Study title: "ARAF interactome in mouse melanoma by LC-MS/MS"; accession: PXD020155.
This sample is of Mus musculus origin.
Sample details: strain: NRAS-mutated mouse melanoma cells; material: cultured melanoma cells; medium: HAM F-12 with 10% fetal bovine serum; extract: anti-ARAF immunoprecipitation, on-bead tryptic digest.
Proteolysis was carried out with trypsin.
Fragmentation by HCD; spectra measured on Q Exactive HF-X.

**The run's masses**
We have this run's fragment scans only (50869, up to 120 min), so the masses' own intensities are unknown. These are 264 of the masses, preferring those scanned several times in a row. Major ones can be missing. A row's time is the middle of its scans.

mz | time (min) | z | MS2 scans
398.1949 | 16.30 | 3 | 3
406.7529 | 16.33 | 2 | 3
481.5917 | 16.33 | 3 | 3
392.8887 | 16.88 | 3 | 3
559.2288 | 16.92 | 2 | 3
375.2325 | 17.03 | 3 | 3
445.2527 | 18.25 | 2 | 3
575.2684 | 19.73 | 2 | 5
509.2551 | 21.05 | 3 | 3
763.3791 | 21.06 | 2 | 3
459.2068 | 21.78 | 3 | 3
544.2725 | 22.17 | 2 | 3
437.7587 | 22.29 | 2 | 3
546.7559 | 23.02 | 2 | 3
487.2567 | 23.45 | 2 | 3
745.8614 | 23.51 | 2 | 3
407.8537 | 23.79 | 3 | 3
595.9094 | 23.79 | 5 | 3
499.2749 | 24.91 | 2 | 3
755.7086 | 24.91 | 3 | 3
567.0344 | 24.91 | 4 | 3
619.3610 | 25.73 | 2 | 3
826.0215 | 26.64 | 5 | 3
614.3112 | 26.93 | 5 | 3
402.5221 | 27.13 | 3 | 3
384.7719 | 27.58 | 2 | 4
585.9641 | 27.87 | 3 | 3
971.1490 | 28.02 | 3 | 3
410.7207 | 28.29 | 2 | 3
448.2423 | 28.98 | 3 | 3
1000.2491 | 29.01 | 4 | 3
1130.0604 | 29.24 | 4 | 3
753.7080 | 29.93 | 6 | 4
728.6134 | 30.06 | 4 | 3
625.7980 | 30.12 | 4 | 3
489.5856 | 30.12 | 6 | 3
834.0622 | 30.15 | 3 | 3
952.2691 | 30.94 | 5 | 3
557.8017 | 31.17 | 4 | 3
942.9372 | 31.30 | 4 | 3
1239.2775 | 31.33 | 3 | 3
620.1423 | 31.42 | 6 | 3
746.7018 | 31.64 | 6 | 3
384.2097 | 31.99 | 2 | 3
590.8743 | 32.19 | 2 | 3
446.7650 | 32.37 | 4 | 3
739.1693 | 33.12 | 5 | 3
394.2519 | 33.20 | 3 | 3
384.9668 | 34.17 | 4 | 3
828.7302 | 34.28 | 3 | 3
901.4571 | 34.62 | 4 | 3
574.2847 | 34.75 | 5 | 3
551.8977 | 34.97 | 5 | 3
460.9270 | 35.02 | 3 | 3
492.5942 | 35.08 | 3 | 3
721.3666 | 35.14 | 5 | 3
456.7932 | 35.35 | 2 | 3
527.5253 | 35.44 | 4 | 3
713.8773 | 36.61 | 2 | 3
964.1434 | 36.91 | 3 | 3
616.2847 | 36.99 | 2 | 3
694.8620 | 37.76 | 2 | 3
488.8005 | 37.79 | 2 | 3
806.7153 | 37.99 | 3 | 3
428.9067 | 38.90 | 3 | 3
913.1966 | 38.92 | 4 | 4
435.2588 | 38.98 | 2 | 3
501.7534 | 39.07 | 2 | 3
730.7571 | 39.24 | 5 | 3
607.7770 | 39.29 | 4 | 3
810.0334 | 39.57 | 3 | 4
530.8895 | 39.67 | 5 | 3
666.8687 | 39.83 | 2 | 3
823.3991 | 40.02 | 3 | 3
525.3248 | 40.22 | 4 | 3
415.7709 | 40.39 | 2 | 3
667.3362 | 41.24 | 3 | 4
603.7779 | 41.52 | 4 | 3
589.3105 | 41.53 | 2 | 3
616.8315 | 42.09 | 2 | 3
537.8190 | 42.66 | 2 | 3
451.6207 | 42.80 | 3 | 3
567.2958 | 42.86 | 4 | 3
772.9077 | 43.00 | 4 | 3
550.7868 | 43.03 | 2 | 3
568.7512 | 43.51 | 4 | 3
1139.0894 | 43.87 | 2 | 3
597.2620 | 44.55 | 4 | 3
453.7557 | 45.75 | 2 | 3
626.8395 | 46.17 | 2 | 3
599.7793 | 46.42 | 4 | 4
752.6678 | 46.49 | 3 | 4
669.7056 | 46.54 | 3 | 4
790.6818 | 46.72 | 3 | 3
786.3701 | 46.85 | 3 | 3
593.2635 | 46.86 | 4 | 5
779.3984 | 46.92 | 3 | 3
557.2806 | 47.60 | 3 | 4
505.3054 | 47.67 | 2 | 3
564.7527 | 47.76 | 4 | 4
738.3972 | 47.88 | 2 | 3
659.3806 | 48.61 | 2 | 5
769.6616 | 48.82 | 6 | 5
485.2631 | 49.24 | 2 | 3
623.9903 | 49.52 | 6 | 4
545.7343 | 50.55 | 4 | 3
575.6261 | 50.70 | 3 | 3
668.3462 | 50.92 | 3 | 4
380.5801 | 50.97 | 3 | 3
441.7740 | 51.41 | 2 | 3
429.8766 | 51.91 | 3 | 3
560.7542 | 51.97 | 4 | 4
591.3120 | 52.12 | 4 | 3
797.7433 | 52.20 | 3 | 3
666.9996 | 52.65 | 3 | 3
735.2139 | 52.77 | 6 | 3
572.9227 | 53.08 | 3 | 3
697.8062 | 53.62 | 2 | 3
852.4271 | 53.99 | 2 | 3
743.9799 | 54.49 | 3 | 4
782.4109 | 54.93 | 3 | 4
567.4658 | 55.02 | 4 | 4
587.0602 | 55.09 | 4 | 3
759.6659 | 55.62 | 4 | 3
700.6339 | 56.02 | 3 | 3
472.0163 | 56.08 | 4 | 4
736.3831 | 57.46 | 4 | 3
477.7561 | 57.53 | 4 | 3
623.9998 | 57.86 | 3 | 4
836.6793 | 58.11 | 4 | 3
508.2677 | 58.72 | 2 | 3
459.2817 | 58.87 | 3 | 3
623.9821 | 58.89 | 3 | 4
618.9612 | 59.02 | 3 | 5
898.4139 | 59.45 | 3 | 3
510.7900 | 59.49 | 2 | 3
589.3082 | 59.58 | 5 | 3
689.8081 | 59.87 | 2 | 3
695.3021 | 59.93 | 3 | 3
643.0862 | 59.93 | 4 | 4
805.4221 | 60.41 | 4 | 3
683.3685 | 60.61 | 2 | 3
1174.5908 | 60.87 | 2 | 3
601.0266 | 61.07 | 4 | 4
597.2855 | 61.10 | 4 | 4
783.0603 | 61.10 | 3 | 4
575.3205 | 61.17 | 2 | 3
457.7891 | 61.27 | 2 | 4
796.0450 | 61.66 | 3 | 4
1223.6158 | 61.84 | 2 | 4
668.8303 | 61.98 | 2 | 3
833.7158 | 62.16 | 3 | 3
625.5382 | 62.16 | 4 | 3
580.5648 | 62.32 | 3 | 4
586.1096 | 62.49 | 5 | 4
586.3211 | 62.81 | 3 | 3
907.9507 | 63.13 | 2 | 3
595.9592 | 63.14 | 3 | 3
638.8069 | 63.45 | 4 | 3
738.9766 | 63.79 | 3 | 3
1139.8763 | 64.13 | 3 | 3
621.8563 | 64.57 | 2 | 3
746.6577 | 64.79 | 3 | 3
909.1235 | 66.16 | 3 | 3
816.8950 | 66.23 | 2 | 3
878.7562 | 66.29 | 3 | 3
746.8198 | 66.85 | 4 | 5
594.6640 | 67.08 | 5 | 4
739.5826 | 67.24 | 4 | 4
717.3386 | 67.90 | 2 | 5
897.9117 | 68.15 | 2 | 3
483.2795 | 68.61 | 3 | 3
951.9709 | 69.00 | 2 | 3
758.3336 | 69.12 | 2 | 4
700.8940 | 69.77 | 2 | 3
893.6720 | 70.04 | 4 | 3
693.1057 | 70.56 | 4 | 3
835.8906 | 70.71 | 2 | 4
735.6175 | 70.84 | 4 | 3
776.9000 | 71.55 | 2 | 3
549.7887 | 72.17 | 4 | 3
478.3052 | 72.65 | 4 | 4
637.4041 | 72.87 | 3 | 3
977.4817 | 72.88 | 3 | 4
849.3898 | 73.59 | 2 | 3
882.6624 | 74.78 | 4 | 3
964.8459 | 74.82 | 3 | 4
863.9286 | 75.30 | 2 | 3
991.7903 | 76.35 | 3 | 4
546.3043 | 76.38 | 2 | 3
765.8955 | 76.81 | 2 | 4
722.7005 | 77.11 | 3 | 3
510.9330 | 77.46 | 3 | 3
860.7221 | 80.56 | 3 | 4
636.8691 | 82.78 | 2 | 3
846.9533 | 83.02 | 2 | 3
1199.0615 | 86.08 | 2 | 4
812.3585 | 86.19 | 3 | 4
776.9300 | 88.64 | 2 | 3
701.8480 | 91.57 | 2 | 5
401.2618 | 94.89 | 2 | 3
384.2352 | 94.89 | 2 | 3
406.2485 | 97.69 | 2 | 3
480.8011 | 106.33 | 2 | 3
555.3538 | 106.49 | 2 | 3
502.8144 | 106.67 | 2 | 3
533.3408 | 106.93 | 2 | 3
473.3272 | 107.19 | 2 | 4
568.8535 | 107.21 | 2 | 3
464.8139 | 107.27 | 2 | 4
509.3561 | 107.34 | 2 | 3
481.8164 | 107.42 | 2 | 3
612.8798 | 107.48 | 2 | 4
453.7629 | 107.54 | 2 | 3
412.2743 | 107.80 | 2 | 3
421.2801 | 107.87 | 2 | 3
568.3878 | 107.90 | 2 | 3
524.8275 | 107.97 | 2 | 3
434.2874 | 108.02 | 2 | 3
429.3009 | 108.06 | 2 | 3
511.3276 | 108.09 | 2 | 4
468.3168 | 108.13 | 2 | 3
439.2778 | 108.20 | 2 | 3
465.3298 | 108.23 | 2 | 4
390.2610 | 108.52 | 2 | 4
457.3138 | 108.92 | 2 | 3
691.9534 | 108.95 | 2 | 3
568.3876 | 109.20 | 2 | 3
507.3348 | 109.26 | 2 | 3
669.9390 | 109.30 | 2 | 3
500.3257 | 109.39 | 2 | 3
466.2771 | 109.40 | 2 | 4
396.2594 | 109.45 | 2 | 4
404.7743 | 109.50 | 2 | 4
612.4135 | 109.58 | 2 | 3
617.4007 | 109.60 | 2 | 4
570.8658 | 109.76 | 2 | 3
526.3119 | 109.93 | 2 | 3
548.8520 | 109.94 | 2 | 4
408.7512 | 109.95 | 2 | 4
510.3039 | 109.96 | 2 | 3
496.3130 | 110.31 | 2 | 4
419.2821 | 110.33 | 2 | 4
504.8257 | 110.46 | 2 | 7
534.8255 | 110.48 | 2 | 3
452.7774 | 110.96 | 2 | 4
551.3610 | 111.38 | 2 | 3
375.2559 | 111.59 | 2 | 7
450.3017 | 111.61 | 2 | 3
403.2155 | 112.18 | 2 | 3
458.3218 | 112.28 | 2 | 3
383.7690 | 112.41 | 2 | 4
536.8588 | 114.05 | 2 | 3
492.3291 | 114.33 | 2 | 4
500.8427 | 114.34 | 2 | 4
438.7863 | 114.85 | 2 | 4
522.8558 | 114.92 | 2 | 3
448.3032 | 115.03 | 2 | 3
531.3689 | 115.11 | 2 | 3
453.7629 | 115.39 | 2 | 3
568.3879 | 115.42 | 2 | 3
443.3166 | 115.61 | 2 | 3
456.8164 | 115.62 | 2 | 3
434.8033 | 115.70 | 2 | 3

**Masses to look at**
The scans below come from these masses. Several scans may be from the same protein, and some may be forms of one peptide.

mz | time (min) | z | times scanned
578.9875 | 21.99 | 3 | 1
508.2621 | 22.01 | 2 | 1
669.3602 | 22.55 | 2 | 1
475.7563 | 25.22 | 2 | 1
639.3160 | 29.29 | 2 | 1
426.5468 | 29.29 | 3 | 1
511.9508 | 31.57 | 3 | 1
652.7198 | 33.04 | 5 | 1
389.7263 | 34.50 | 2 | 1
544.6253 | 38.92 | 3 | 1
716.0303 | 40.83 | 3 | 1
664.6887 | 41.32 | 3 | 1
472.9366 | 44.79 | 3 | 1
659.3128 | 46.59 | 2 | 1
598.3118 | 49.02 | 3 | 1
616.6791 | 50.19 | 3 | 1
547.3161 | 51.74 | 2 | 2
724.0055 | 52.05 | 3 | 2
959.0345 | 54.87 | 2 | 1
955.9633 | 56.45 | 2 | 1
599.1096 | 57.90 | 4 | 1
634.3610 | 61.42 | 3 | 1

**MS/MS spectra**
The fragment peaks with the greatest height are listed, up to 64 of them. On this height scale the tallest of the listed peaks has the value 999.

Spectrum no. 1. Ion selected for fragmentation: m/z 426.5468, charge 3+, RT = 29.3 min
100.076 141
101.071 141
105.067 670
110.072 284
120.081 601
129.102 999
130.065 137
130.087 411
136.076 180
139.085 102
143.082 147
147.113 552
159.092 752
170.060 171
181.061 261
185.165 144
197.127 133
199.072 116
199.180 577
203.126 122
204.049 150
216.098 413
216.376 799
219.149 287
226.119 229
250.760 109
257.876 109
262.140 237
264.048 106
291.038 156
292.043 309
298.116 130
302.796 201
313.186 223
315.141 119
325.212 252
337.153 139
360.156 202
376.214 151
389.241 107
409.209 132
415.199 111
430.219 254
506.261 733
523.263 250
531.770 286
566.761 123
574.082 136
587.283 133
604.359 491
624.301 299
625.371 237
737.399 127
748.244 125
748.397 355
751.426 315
Fragment matches: y1 +K 147.113, y2 +D 262.140, y3 +F 409.209, y4 +P 506.261, y6 +NK 748.397, y8^2+ +WQ 531.770, b2 +SQ 216.098, y1-18 129.102, y1-17 130.087, y7-17^2+ 430.219, y8-17^2+ 523.263, y9-17^2+ 587.283, b2-17 199.072, int. PFD 360.156, Imm-Q 101.071, Imm-F 120.081, Imm-W 159.092
Likeliest peptide: SQWQNKPFDK
Est. probability: 99%

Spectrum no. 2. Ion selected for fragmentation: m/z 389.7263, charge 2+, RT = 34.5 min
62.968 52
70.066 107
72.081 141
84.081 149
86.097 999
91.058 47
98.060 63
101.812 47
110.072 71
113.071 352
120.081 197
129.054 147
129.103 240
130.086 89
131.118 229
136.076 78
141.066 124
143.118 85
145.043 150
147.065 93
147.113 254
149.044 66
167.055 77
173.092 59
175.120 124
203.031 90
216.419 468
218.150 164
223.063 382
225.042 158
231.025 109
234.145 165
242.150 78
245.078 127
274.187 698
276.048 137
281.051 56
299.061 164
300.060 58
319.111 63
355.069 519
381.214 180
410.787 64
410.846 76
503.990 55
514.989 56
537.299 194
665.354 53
Fragment matches: y1 +K 147.113, y2 +S 234.145, y3 +F 381.214, y5 +GV 537.299, y6 +Q 665.354, b2 +LQ 242.150, y1-18 129.103, y1-17 130.086, Imm-V 72.081, Imm-K-17 84.081, Imm-L/I 86.097, Imm-F 120.081
Likeliest peptide: LQGVFSK
Est. probability: 95%

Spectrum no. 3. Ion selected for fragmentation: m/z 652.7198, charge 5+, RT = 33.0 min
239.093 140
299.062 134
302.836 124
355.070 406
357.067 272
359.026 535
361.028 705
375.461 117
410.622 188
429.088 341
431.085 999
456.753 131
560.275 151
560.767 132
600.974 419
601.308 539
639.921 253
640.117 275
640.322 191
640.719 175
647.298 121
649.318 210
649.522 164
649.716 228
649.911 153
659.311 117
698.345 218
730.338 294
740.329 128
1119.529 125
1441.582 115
Fragment matches: nothing assigned
Likeliest peptide: no reliable match

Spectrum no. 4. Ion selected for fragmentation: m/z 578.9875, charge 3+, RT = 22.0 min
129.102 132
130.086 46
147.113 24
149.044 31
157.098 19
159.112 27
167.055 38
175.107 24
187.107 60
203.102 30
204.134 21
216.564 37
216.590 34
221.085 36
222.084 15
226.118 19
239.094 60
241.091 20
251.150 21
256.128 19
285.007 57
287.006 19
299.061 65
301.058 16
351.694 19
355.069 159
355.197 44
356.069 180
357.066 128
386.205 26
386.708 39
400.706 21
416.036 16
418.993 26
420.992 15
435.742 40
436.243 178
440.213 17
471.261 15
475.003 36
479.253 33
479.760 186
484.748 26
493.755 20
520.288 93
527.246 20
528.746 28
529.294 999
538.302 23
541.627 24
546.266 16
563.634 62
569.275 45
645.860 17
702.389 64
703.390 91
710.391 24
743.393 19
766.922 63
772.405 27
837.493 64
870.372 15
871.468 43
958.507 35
Fragment matches: y1 +K 147.113, y2 +G 204.134, y8 837.493, y12^2+ 645.860, y13^2+ +E 710.391, y14^2+ +I 766.922, b2 +TT 203.102, y1-18 129.102, y1-17 130.086, y2-17 187.107, a2 175.107
Likeliest peptide: TTIESHTKPSPRVPGK
Est. probability: 90%

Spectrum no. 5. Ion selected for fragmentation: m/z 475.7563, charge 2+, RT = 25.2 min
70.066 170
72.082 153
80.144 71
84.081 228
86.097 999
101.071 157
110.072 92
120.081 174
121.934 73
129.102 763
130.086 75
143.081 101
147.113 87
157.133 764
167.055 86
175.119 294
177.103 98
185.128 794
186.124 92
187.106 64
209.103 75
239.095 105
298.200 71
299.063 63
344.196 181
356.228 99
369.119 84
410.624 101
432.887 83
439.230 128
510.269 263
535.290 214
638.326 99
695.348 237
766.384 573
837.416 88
Fragment matches: y1 +R 175.119, y3 +TY 439.230, y4 +A 510.269, y5 +Q 638.326, y6 +G 695.348, y7 +A 766.384, y8 +A 837.416, b2 +LA 185.128, a2 157.133, int. AA 143.081, Imm-L/I 86.097, Imm-Q 101.071
Likeliest peptide: LAAGQATYR
Est. probability: 99%

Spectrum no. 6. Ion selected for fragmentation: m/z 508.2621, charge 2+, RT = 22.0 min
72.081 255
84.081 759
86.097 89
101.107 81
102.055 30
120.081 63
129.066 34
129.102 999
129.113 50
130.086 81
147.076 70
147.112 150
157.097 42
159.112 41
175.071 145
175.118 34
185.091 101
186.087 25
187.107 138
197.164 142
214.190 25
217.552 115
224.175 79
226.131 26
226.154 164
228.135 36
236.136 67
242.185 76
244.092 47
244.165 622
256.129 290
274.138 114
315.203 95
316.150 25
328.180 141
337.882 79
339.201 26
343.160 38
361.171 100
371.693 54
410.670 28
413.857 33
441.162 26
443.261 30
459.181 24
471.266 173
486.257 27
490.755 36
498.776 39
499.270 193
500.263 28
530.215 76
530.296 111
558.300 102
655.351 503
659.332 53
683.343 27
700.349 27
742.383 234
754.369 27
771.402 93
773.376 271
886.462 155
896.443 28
Fragment matches: y1 +R 175.118, y5 471.266, y5^2+ 236.136, y6 +S 558.300, y7 +P 655.351, y7^2+ 328.180, y8 +S 742.383, y8^2+ 371.693, b2 +SS 175.071, b3 +V 274.138, b4 +S 361.171, b3-18 256.129, b4-18 343.160, a2 147.076, Imm-V 72.081, Imm-R 129.113
Likeliest peptide: SSVSPSPAAGR
Est. probability: 99%
Probably co-isolated: KLNESQAPK (2+), giving y1 147.112, b2 242.185, y2 244.165, y3 315.203, y4 443.261, y5 530.296, y6 659.332, b7 771.402, y7 773.376, y8 886.462

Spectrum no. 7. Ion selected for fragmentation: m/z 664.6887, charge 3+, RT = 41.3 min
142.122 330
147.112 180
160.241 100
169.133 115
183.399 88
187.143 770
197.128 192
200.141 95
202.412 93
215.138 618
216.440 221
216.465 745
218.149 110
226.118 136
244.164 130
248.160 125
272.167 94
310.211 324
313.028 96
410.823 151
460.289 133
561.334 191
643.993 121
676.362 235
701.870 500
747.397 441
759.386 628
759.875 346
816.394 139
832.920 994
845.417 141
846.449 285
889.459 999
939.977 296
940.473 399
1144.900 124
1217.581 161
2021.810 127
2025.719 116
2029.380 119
Fragment matches: y1 +K 147.112, y2 +A 218.149, y4 +NK 460.289, y5 +T 561.334, y6 +D 676.362, y7 +A 747.397, y13^2+ 701.870, y14^2+ +D 759.386, y15^2+ +F 832.920, y16^2+ +I 889.459, y17^2+ +T 939.977, b2 +LT 215.138, y5-18^2+ 272.167, b2-18 197.128, b3-18 310.211, a2 187.143, y17^2+ M+1 940.473
Likeliest peptide: LTIFDARQNSVADTNKAK
Est. probability: 99%

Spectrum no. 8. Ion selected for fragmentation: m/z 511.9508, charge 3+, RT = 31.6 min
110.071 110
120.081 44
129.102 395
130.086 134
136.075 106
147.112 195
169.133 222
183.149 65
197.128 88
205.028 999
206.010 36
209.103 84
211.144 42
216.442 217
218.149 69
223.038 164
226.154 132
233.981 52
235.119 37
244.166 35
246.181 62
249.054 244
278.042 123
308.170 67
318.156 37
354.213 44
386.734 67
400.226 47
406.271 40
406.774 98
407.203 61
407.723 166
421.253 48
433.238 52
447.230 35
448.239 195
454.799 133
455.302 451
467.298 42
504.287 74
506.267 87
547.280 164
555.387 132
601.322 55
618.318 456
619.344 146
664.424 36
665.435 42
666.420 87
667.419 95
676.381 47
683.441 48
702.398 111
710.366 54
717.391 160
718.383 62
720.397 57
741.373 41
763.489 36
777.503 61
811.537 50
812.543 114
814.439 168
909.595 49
Fragment matches: y1 +K 147.112, y2 +A 218.149, y4 +SQ 433.238, y5 +N 547.280, y6 +A 618.318, y7 +V 717.391, y8 +P 814.439, y8^2+ 407.723, b4 407.203, b5 +V 506.267, b6 +L 619.344, b7 +T 720.397, y1-18 129.102, y1-17 130.086, b3-18 318.156, b7-18 702.398, b8-18^2+ 400.226, a3 308.170, int. HAVL 421.253, Imm-H 110.071
Likeliest peptide: TPHAVLTPVANSQAK
Est. probability: 99%
Probably co-isolated: LPKQPVIVK (2+), giving b2 211.144, y2 246.181, b4 467.298, y5 555.387, y6 683.441, y7 811.537

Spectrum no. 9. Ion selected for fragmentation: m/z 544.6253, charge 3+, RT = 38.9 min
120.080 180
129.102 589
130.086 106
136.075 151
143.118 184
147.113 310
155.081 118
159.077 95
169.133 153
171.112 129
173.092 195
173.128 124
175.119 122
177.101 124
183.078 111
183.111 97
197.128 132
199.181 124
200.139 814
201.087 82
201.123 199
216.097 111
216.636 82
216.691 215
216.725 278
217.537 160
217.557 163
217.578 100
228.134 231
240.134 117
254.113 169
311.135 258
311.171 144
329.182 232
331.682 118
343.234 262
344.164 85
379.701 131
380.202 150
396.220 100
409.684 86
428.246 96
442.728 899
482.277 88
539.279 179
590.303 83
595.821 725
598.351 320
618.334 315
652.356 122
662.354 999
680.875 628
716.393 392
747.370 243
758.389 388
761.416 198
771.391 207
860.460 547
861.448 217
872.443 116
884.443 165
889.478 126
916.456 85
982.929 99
Fragment matches: y1 +K 147.113, y3 +PV 343.234, y10^2+ 539.279, y11^2+ +L 595.821, y12^2+ +L 652.356, y13^2+ +G 680.875, y14^2+ +A 716.393, b2 +EA 201.087, y1-18 129.102, y1-17 130.086, b2-18 183.078, b3-18 254.113, b4-18 311.135, a2 173.092
Likeliest peptide: EAAGLLDRSTSSTPVK
Est. probability: 99%
Probably co-isolated: AVGTPAGGGFPR (2+), giving b2 171.112, y1 175.119, b3 228.134, b4 329.182, y6 590.303, y8 758.389, y10 916.456

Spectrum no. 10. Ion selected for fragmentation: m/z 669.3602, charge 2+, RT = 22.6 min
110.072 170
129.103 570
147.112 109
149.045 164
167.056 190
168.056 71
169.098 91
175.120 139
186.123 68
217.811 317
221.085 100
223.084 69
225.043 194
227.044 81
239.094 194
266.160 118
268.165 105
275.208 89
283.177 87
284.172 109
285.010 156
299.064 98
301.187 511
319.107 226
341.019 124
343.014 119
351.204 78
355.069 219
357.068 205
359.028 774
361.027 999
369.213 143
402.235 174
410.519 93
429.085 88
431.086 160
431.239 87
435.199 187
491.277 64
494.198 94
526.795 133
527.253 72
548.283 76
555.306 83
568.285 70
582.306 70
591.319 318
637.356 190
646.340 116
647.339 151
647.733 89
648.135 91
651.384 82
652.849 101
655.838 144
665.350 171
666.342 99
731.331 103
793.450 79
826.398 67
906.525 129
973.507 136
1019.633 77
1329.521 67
Fragment matches: y1 +K 147.112, y2 +H 284.172, y3 +F 431.239, y5 +PH 665.350, y6 +K 793.450, y7 +L 906.525, b3 +NGM[+15.9949] 319.107, y1-18 129.103, y2-18 266.160, precursor-64^2+ 637.356, Imm-H 110.072
Likeliest peptide: NGM[+15.9949]ILKPHFHK
Est. probability: 90%

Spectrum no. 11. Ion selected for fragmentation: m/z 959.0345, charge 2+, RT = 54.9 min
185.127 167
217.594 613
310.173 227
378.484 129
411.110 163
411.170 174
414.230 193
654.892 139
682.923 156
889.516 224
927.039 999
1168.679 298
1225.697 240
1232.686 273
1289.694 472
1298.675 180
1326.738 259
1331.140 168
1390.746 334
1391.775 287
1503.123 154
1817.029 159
Fragment matches: y2 +YK 310.173, y7 889.516, y10 +PVM[+15.9949] 1232.686, y11 +G 1289.694, y12 +T 1390.746, b2 +LA 185.127, b4 +TQ 414.230, y10-64 1168.679, y11-64 1225.697, y12-64 1326.738
Likeliest peptide: LATQLTGPVM[+15.9949]PIRNVYK
Est. probability: 90%

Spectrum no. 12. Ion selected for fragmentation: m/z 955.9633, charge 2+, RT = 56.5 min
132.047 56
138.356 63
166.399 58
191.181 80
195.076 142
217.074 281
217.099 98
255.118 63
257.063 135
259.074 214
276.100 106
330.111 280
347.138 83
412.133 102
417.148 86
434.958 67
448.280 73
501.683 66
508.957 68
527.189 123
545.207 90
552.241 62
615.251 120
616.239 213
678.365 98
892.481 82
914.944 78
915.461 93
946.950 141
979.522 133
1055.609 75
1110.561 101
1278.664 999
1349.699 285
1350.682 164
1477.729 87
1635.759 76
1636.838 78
Fragment matches: y4 448.280, y6 +TE 678.365, y8 +TL 892.481, y9 +S 979.522, y10 +M 1110.561, y12 +PA 1278.664, y13 +A 1349.699, y14 +Q 1477.729, b2 +QM[+15.9949] 276.100, b3 +A 347.138, b2-17 259.074, b3-17 330.111, b4-17 417.148, b5-17 545.207, b6-18 615.251, b6-17 616.239, precursor-18^2+ 946.950
Likeliest peptide: QM[+15.9949]ASQAPAMSTLTESTLK
Est. probability: 99%

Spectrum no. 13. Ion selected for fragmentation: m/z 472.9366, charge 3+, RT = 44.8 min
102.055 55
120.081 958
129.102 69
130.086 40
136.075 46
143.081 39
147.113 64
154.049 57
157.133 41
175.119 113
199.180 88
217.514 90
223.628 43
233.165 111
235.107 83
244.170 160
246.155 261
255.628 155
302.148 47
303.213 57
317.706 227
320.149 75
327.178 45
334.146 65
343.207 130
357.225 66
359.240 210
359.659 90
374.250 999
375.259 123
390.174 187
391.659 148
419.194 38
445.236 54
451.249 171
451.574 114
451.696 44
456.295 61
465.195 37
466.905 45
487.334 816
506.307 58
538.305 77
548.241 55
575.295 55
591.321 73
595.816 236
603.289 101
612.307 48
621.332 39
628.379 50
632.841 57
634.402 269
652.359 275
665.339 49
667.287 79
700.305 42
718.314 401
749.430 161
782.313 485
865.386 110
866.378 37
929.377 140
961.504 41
Fragment matches: y1 +R 175.119, y2 +A 246.155, y3 +P 343.207, y4 +L 456.295, y6 +TA 628.379, y9^2+ +RYQ 538.305, y10^2+ +D 595.816, y11^2+ +L 652.359, b8 961.504, y8-18^2+ 451.249, a2 199.180, Imm-Y 136.075
Likeliest peptide: ILDRYQTALPAR
Est. probability: 99%
Probably co-isolated: SM[+15.9949]RFEDFLARK (3+), giving y1 147.113, y2 303.213, y3 374.250, y4 487.334, y5 634.402, b5 667.287, y6 749.430, b6 782.313, b7 929.377

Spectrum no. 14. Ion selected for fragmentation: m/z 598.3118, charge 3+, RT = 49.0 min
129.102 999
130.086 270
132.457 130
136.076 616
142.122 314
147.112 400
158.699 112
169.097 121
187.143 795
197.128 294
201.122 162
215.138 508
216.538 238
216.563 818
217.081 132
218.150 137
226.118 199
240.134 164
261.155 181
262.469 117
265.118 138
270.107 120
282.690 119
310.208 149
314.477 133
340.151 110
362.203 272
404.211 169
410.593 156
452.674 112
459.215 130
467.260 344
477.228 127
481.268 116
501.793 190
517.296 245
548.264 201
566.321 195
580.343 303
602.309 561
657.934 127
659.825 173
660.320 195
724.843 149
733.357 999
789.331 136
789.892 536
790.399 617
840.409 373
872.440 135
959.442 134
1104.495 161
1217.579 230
Against scan 7, this peptide measures about 199.13 Da lighter. Shared peaks include scan 7's b2 and y1. Moved by the same mass, divided by the ion's charge: that scan's y4 to 261.155 (y2 here), y5 to 362.203 (y3 here), y6 to 477.228 (y4 here), y7 to 548.264 (y5 here), y13^2+ to 602.309 (y11^2+ here).
Fragment matches: y1 +K 147.112, y2 +N 261.155, y3 +T 362.203, y4 +D 477.228, y5 +A 548.264, y11^2+ 602.309, y12^2+ +D 659.825, y13^2+ +F 733.357, y14^2+ +I 789.892, y15^2+ +T 840.409, b2 +LT 215.138, y1-18 129.102, y1-17 130.086, y4-18 459.215, y9-17 959.442, y13-17^2+ 724.843, b2-18 197.128, b3-18 310.208, a2 187.143, int. DT 217.081, y14^2+ M+1 790.399
Likeliest peptide: LTIFDARQNSVADTNK
Est. probability: 99%

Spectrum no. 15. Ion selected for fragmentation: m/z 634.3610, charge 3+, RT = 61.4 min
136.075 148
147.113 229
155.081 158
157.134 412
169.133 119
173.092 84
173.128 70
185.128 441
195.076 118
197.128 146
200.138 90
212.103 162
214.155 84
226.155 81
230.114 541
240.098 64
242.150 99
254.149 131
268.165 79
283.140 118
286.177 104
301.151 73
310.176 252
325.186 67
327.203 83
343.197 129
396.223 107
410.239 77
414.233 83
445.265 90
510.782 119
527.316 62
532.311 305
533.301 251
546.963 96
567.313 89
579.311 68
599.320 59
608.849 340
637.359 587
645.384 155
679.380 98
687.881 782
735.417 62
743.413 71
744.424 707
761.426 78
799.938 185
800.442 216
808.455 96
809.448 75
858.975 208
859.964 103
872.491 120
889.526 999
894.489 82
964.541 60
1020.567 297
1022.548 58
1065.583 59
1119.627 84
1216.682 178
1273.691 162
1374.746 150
Against scan 11, the neutral mass is about 15.99 Da lighter. Recurring here: that scan's b2, b4, y2 and y7. Shifted by that mass: scan 11's y10 to 1216.682, y11 to 1273.691, y12 to 1374.746.
Fragment matches: y1 +K 147.113, y2 +Y 310.176, y5 +RNV 679.380, y7 +PI 889.526, y7^2+ 445.265, y8 +M 1020.567, y8^2+ 510.782, y9 +V 1119.627, y10 +P 1216.682, y10^2+ 608.849, y11 +G 1273.691, y11^2+ 637.359, y12 +T 1374.746, y12^2+ 687.881, y13^2+ +L 744.424, y14^2+ +Q 808.455, y15^2+ +T 858.975, y16^2+ +A 894.489, b2 +LA 185.128, b3 +T 286.177, b4 +Q 414.233, b5 +L 527.316, y7-17 872.491, y13-18^2+ 735.417, y14-17^2+ 799.938, b3-18 268.165, b4-18 396.223, a2 157.134, int. GP 155.081, int. PV-28 169.133, int. AT 173.092, int. PV 197.128, int. TQ-18 212.103, int. QL-28 214.155, int. TQ 230.114, int. QL 242.150, int. GPV 254.149, int. ATQ-18 283.140, int. ATQ 301.151, int. TQL-18 325.186, int. TQL 343.197, Imm-Y 136.075, y14-17^2+ M+1 800.442
Likeliest peptide: LATQLTGPVMPIRNVYK
Est. probability: 99%

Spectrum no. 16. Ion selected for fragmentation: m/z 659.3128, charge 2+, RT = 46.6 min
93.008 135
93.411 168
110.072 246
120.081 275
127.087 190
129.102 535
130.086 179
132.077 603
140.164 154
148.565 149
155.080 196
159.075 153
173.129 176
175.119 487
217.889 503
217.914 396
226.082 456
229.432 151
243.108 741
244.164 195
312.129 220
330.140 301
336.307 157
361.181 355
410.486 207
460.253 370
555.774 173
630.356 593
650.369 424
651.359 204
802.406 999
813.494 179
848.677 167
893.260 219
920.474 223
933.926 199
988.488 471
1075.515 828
Fragment matches: y1 +R 175.119, y3 +GE 361.181, y4 +V 460.253, y6 +AV 630.356, y8 +GD 802.406, y9 +W 988.488, y10 +S 1075.515, b2 +NQ 243.108, b3 +S 330.140, b2-17 226.082, b3-18 312.129
Likeliest peptide: NQSWGDAVVGER
Est. probability: 99%

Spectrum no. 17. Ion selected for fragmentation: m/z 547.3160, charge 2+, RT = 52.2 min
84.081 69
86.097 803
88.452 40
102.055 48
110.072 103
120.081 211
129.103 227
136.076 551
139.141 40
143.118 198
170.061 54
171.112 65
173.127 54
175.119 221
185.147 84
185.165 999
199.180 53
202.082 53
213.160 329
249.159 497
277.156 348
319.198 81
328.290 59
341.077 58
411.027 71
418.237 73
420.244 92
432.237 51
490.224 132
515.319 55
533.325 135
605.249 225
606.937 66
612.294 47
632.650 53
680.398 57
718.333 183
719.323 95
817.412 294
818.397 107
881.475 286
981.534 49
Fragment matches: y3 +TAK 319.198, y4 +T 420.244, y5 +L 533.325, y6 +F 680.398, y8 +NS 881.475, b2 +LV 213.160, y1-18 129.103, y5-18 515.319, y8-18^2+ 432.237, a2 185.165, int. NS 202.082, Imm-K-17 84.081, Imm-L/I 86.097, Imm-F 120.081
Likeliest peptide: LVNSFLTTAK
Est. probability: 99%

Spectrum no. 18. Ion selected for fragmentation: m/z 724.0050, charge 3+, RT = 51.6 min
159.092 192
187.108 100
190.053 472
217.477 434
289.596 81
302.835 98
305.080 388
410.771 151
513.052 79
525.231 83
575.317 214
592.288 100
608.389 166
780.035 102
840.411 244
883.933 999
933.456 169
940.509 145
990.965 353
Fragment matches: y9^2+ 575.317, y14^2+ 840.411, y15^2+ +S 883.933, y16^2+ +V 933.456, y17^2+ +D 990.965, b1 +[+42.0106]-M[+15.9949] 190.053, b2 +D 305.080, int. VS 187.108, Imm-W 159.092
Likeliest peptide: [+42.0106]-M[+15.9949]DVSGQETDWRSAAFRQK
Est. probability: 90%

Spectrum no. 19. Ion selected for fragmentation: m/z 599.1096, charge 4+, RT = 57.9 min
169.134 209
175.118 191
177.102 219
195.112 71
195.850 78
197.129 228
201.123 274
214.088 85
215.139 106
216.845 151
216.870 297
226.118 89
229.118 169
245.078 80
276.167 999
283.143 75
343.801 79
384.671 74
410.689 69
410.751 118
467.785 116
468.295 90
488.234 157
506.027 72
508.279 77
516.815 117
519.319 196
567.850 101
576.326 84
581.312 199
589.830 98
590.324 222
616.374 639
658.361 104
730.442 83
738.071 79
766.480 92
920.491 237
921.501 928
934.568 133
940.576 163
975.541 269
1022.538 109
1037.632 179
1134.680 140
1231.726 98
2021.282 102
Fragment matches: y7 730.442, y9 +PL 940.576, y10 +P 1037.632, y10^2+ 519.319, y11 +P 1134.680, y11^2+ 567.850, y12 +P 1231.726, y12^2+ 616.374, b2 +VE 229.118, a2 201.123
Likeliest peptide: VEPVLVTKQPAPPPPLEAAALKK
Est. probability: 90%

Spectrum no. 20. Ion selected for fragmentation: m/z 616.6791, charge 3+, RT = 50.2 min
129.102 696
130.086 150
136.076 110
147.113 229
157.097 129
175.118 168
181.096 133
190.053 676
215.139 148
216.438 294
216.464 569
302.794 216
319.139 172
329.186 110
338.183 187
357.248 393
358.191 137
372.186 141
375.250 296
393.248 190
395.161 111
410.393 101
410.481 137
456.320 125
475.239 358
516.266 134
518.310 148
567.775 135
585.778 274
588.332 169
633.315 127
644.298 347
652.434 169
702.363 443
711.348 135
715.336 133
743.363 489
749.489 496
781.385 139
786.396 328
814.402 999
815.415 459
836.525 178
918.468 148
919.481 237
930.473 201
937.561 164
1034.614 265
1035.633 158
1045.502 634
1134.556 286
Fragment matches: y1 +K 147.113, y3 +PL 357.248, y4 +V 456.320, y6 +PV 652.434, y7 +P 749.489, y7^2+ 375.250, y8 +S 836.525, y9 +T 937.561, y10 +P 1034.614, b6 644.298, b7 +V 743.363, b7^2+ 372.186, b8 +A 814.402, y1-18 129.102, y1-17 130.086, b16-17^2+ 786.396, int. PPVV 393.248
Likeliest peptide: TGREAEVAPTSPPVVPLK
Est. probability: 99%

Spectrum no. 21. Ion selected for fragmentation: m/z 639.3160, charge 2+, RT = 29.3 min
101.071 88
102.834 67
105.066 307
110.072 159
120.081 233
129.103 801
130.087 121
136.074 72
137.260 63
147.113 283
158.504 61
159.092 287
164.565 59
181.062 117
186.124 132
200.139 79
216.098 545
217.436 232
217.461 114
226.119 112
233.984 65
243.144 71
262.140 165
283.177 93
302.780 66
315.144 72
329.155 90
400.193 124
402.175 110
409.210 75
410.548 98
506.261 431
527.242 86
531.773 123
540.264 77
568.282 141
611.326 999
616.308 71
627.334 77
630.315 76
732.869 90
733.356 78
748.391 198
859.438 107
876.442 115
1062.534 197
Same neutral mass as scan 1, in a different charge state and at about the same time. Recurring here: that scan's b2, y1, y2, y3, y4, y6 and y8^2+.
Fragment matches: y1 +K 147.113, y2 +D 262.140, y3 +F 409.210, y4 +P 506.261, y6 +NK 748.391, y8 +WQ 1062.534, y8^2+ 531.773, b2 +SQ 216.098, b3 +W 402.175, y1-18 129.103, y1-17 130.087, y7-17 859.438, precursor-18^2+ 630.315, Imm-Q 101.071, Imm-F 120.081, Imm-W 159.092
Likeliest peptide: SQWQNKPFDK
Est. probability: 99%

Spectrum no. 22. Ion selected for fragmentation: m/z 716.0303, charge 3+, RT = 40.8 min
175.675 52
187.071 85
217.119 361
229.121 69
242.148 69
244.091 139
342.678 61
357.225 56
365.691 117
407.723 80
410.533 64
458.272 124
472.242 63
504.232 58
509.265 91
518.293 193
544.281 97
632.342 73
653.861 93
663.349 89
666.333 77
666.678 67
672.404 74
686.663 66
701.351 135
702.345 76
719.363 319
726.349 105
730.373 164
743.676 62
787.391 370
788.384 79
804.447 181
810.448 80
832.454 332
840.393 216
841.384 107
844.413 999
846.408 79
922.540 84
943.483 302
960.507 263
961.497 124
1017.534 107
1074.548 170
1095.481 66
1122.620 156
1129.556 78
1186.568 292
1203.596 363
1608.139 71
Fragment matches: y5 518.293, y7 +PD 730.373, y7^2+ 365.691, y8 +G 787.391, y9 +G 844.413, y10 +V 943.483, y10^2+ 472.242, y12 +GE 1129.556, y13 +G 1186.568, b3 +RSL 357.225, b4 +T 458.272, b6 +SS 632.342, b7 +S 719.363, b8 +L 832.454, b9 +Q 960.507, b10 +G 1017.534, b10^2+ 509.265, b11 +G 1074.548, b12 +E 1203.596, b7-18 701.351, b7-17 702.345, b8-18^2+ 407.723, int. GE 187.071, int. LQ 242.148, int. GGE 244.091
Likeliest peptide: RSLTSSSLQGGEVGGPDSGNLK
Est. probability: 99%

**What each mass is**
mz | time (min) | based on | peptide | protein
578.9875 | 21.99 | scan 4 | TTIESHTKPSPRVPGK | Nup214
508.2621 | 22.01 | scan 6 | SSVSPSPAAGR | Nup214
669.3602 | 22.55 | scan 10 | NGM[+15.9949]ILKPHFHK | Rpl13
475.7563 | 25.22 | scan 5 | LAAGQATYR | Kat14
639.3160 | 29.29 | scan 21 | SQWQNKPFDK | Kansl1
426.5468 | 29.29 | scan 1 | SQWQNKPFDK | Kansl1
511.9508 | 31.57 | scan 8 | TPHAVLTPVANSQAK | Nup214
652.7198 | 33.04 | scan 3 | unlabelled | -
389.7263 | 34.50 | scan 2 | LQGVFSK | Kansl1
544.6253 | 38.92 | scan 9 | EAAGLLDRSTSSTPVK | Kat14
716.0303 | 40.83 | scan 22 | RSLTSSSLQGGEVGGPDSGNLK | Kansl1
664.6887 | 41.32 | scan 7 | LTIFDARQNSVADTNKAK | Mtmr1
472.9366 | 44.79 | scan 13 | ILDRYQTALPAR | Kat14
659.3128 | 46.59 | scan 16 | NQSWGDAVVGER | Sec16a
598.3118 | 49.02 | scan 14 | LTIFDARQNSVADTNK | Mtmr1
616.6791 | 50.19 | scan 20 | TGREAEVAPTSPPVVPLK | Kansl1
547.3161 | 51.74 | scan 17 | LVNSFLTTAK | a variant or close relative of Kansl1
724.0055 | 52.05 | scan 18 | [+42.0106]-M[+15.9949]DVSGQETDWRSAAFRQK | Med15
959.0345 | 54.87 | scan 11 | LATQLTGPVM[+15.9949]PIRNVYK | Rpl13
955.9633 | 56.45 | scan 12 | QM[+15.9949]ASQAPAMSTLTESTLK | Nup214
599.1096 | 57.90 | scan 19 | VEPVLVTKQPAPPPPLEAAALKK | Ktn1
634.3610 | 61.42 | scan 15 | LATQLTGPVMPIRNVYK | Rpl13

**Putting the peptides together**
- Scans 1, 2, 17, 20, 21 and 22: 5 peptides of KAT8 regulatory NSL complex subunit 1 (Kansl1, Q80TG1) or of its close relatives.
- Scans 4, 6, 8 and 12: 4 peptides of Nuclear pore complex protein Nup214 (Nup214, Q80U93). These scans cover residues 634-644, 913-928, 1106-1123 and 1156-1170 of its 2085 residues.
- Scans 5, 9 and 13: 3 peptides of Cysteine-rich protein 2-binding protein (Kat14, Q8CID0). These scans cover residues 276-291, 533-541 and 549-560 of its 779 residues.
- Scans 7 and 14: 2 peptides of Phosphatidylinositol-3-phosphate phosphatase MTMR1 (Mtmr1, Q9Z2C4). These scans cover residues 341-358 of its 669 residues.
- Scans 10, 11 and 15: 2 peptides of Large ribosomal subunit protein eL13 (Rpl13, P47963). These scans cover residues 6-16 and 146-162 of its 211 residues.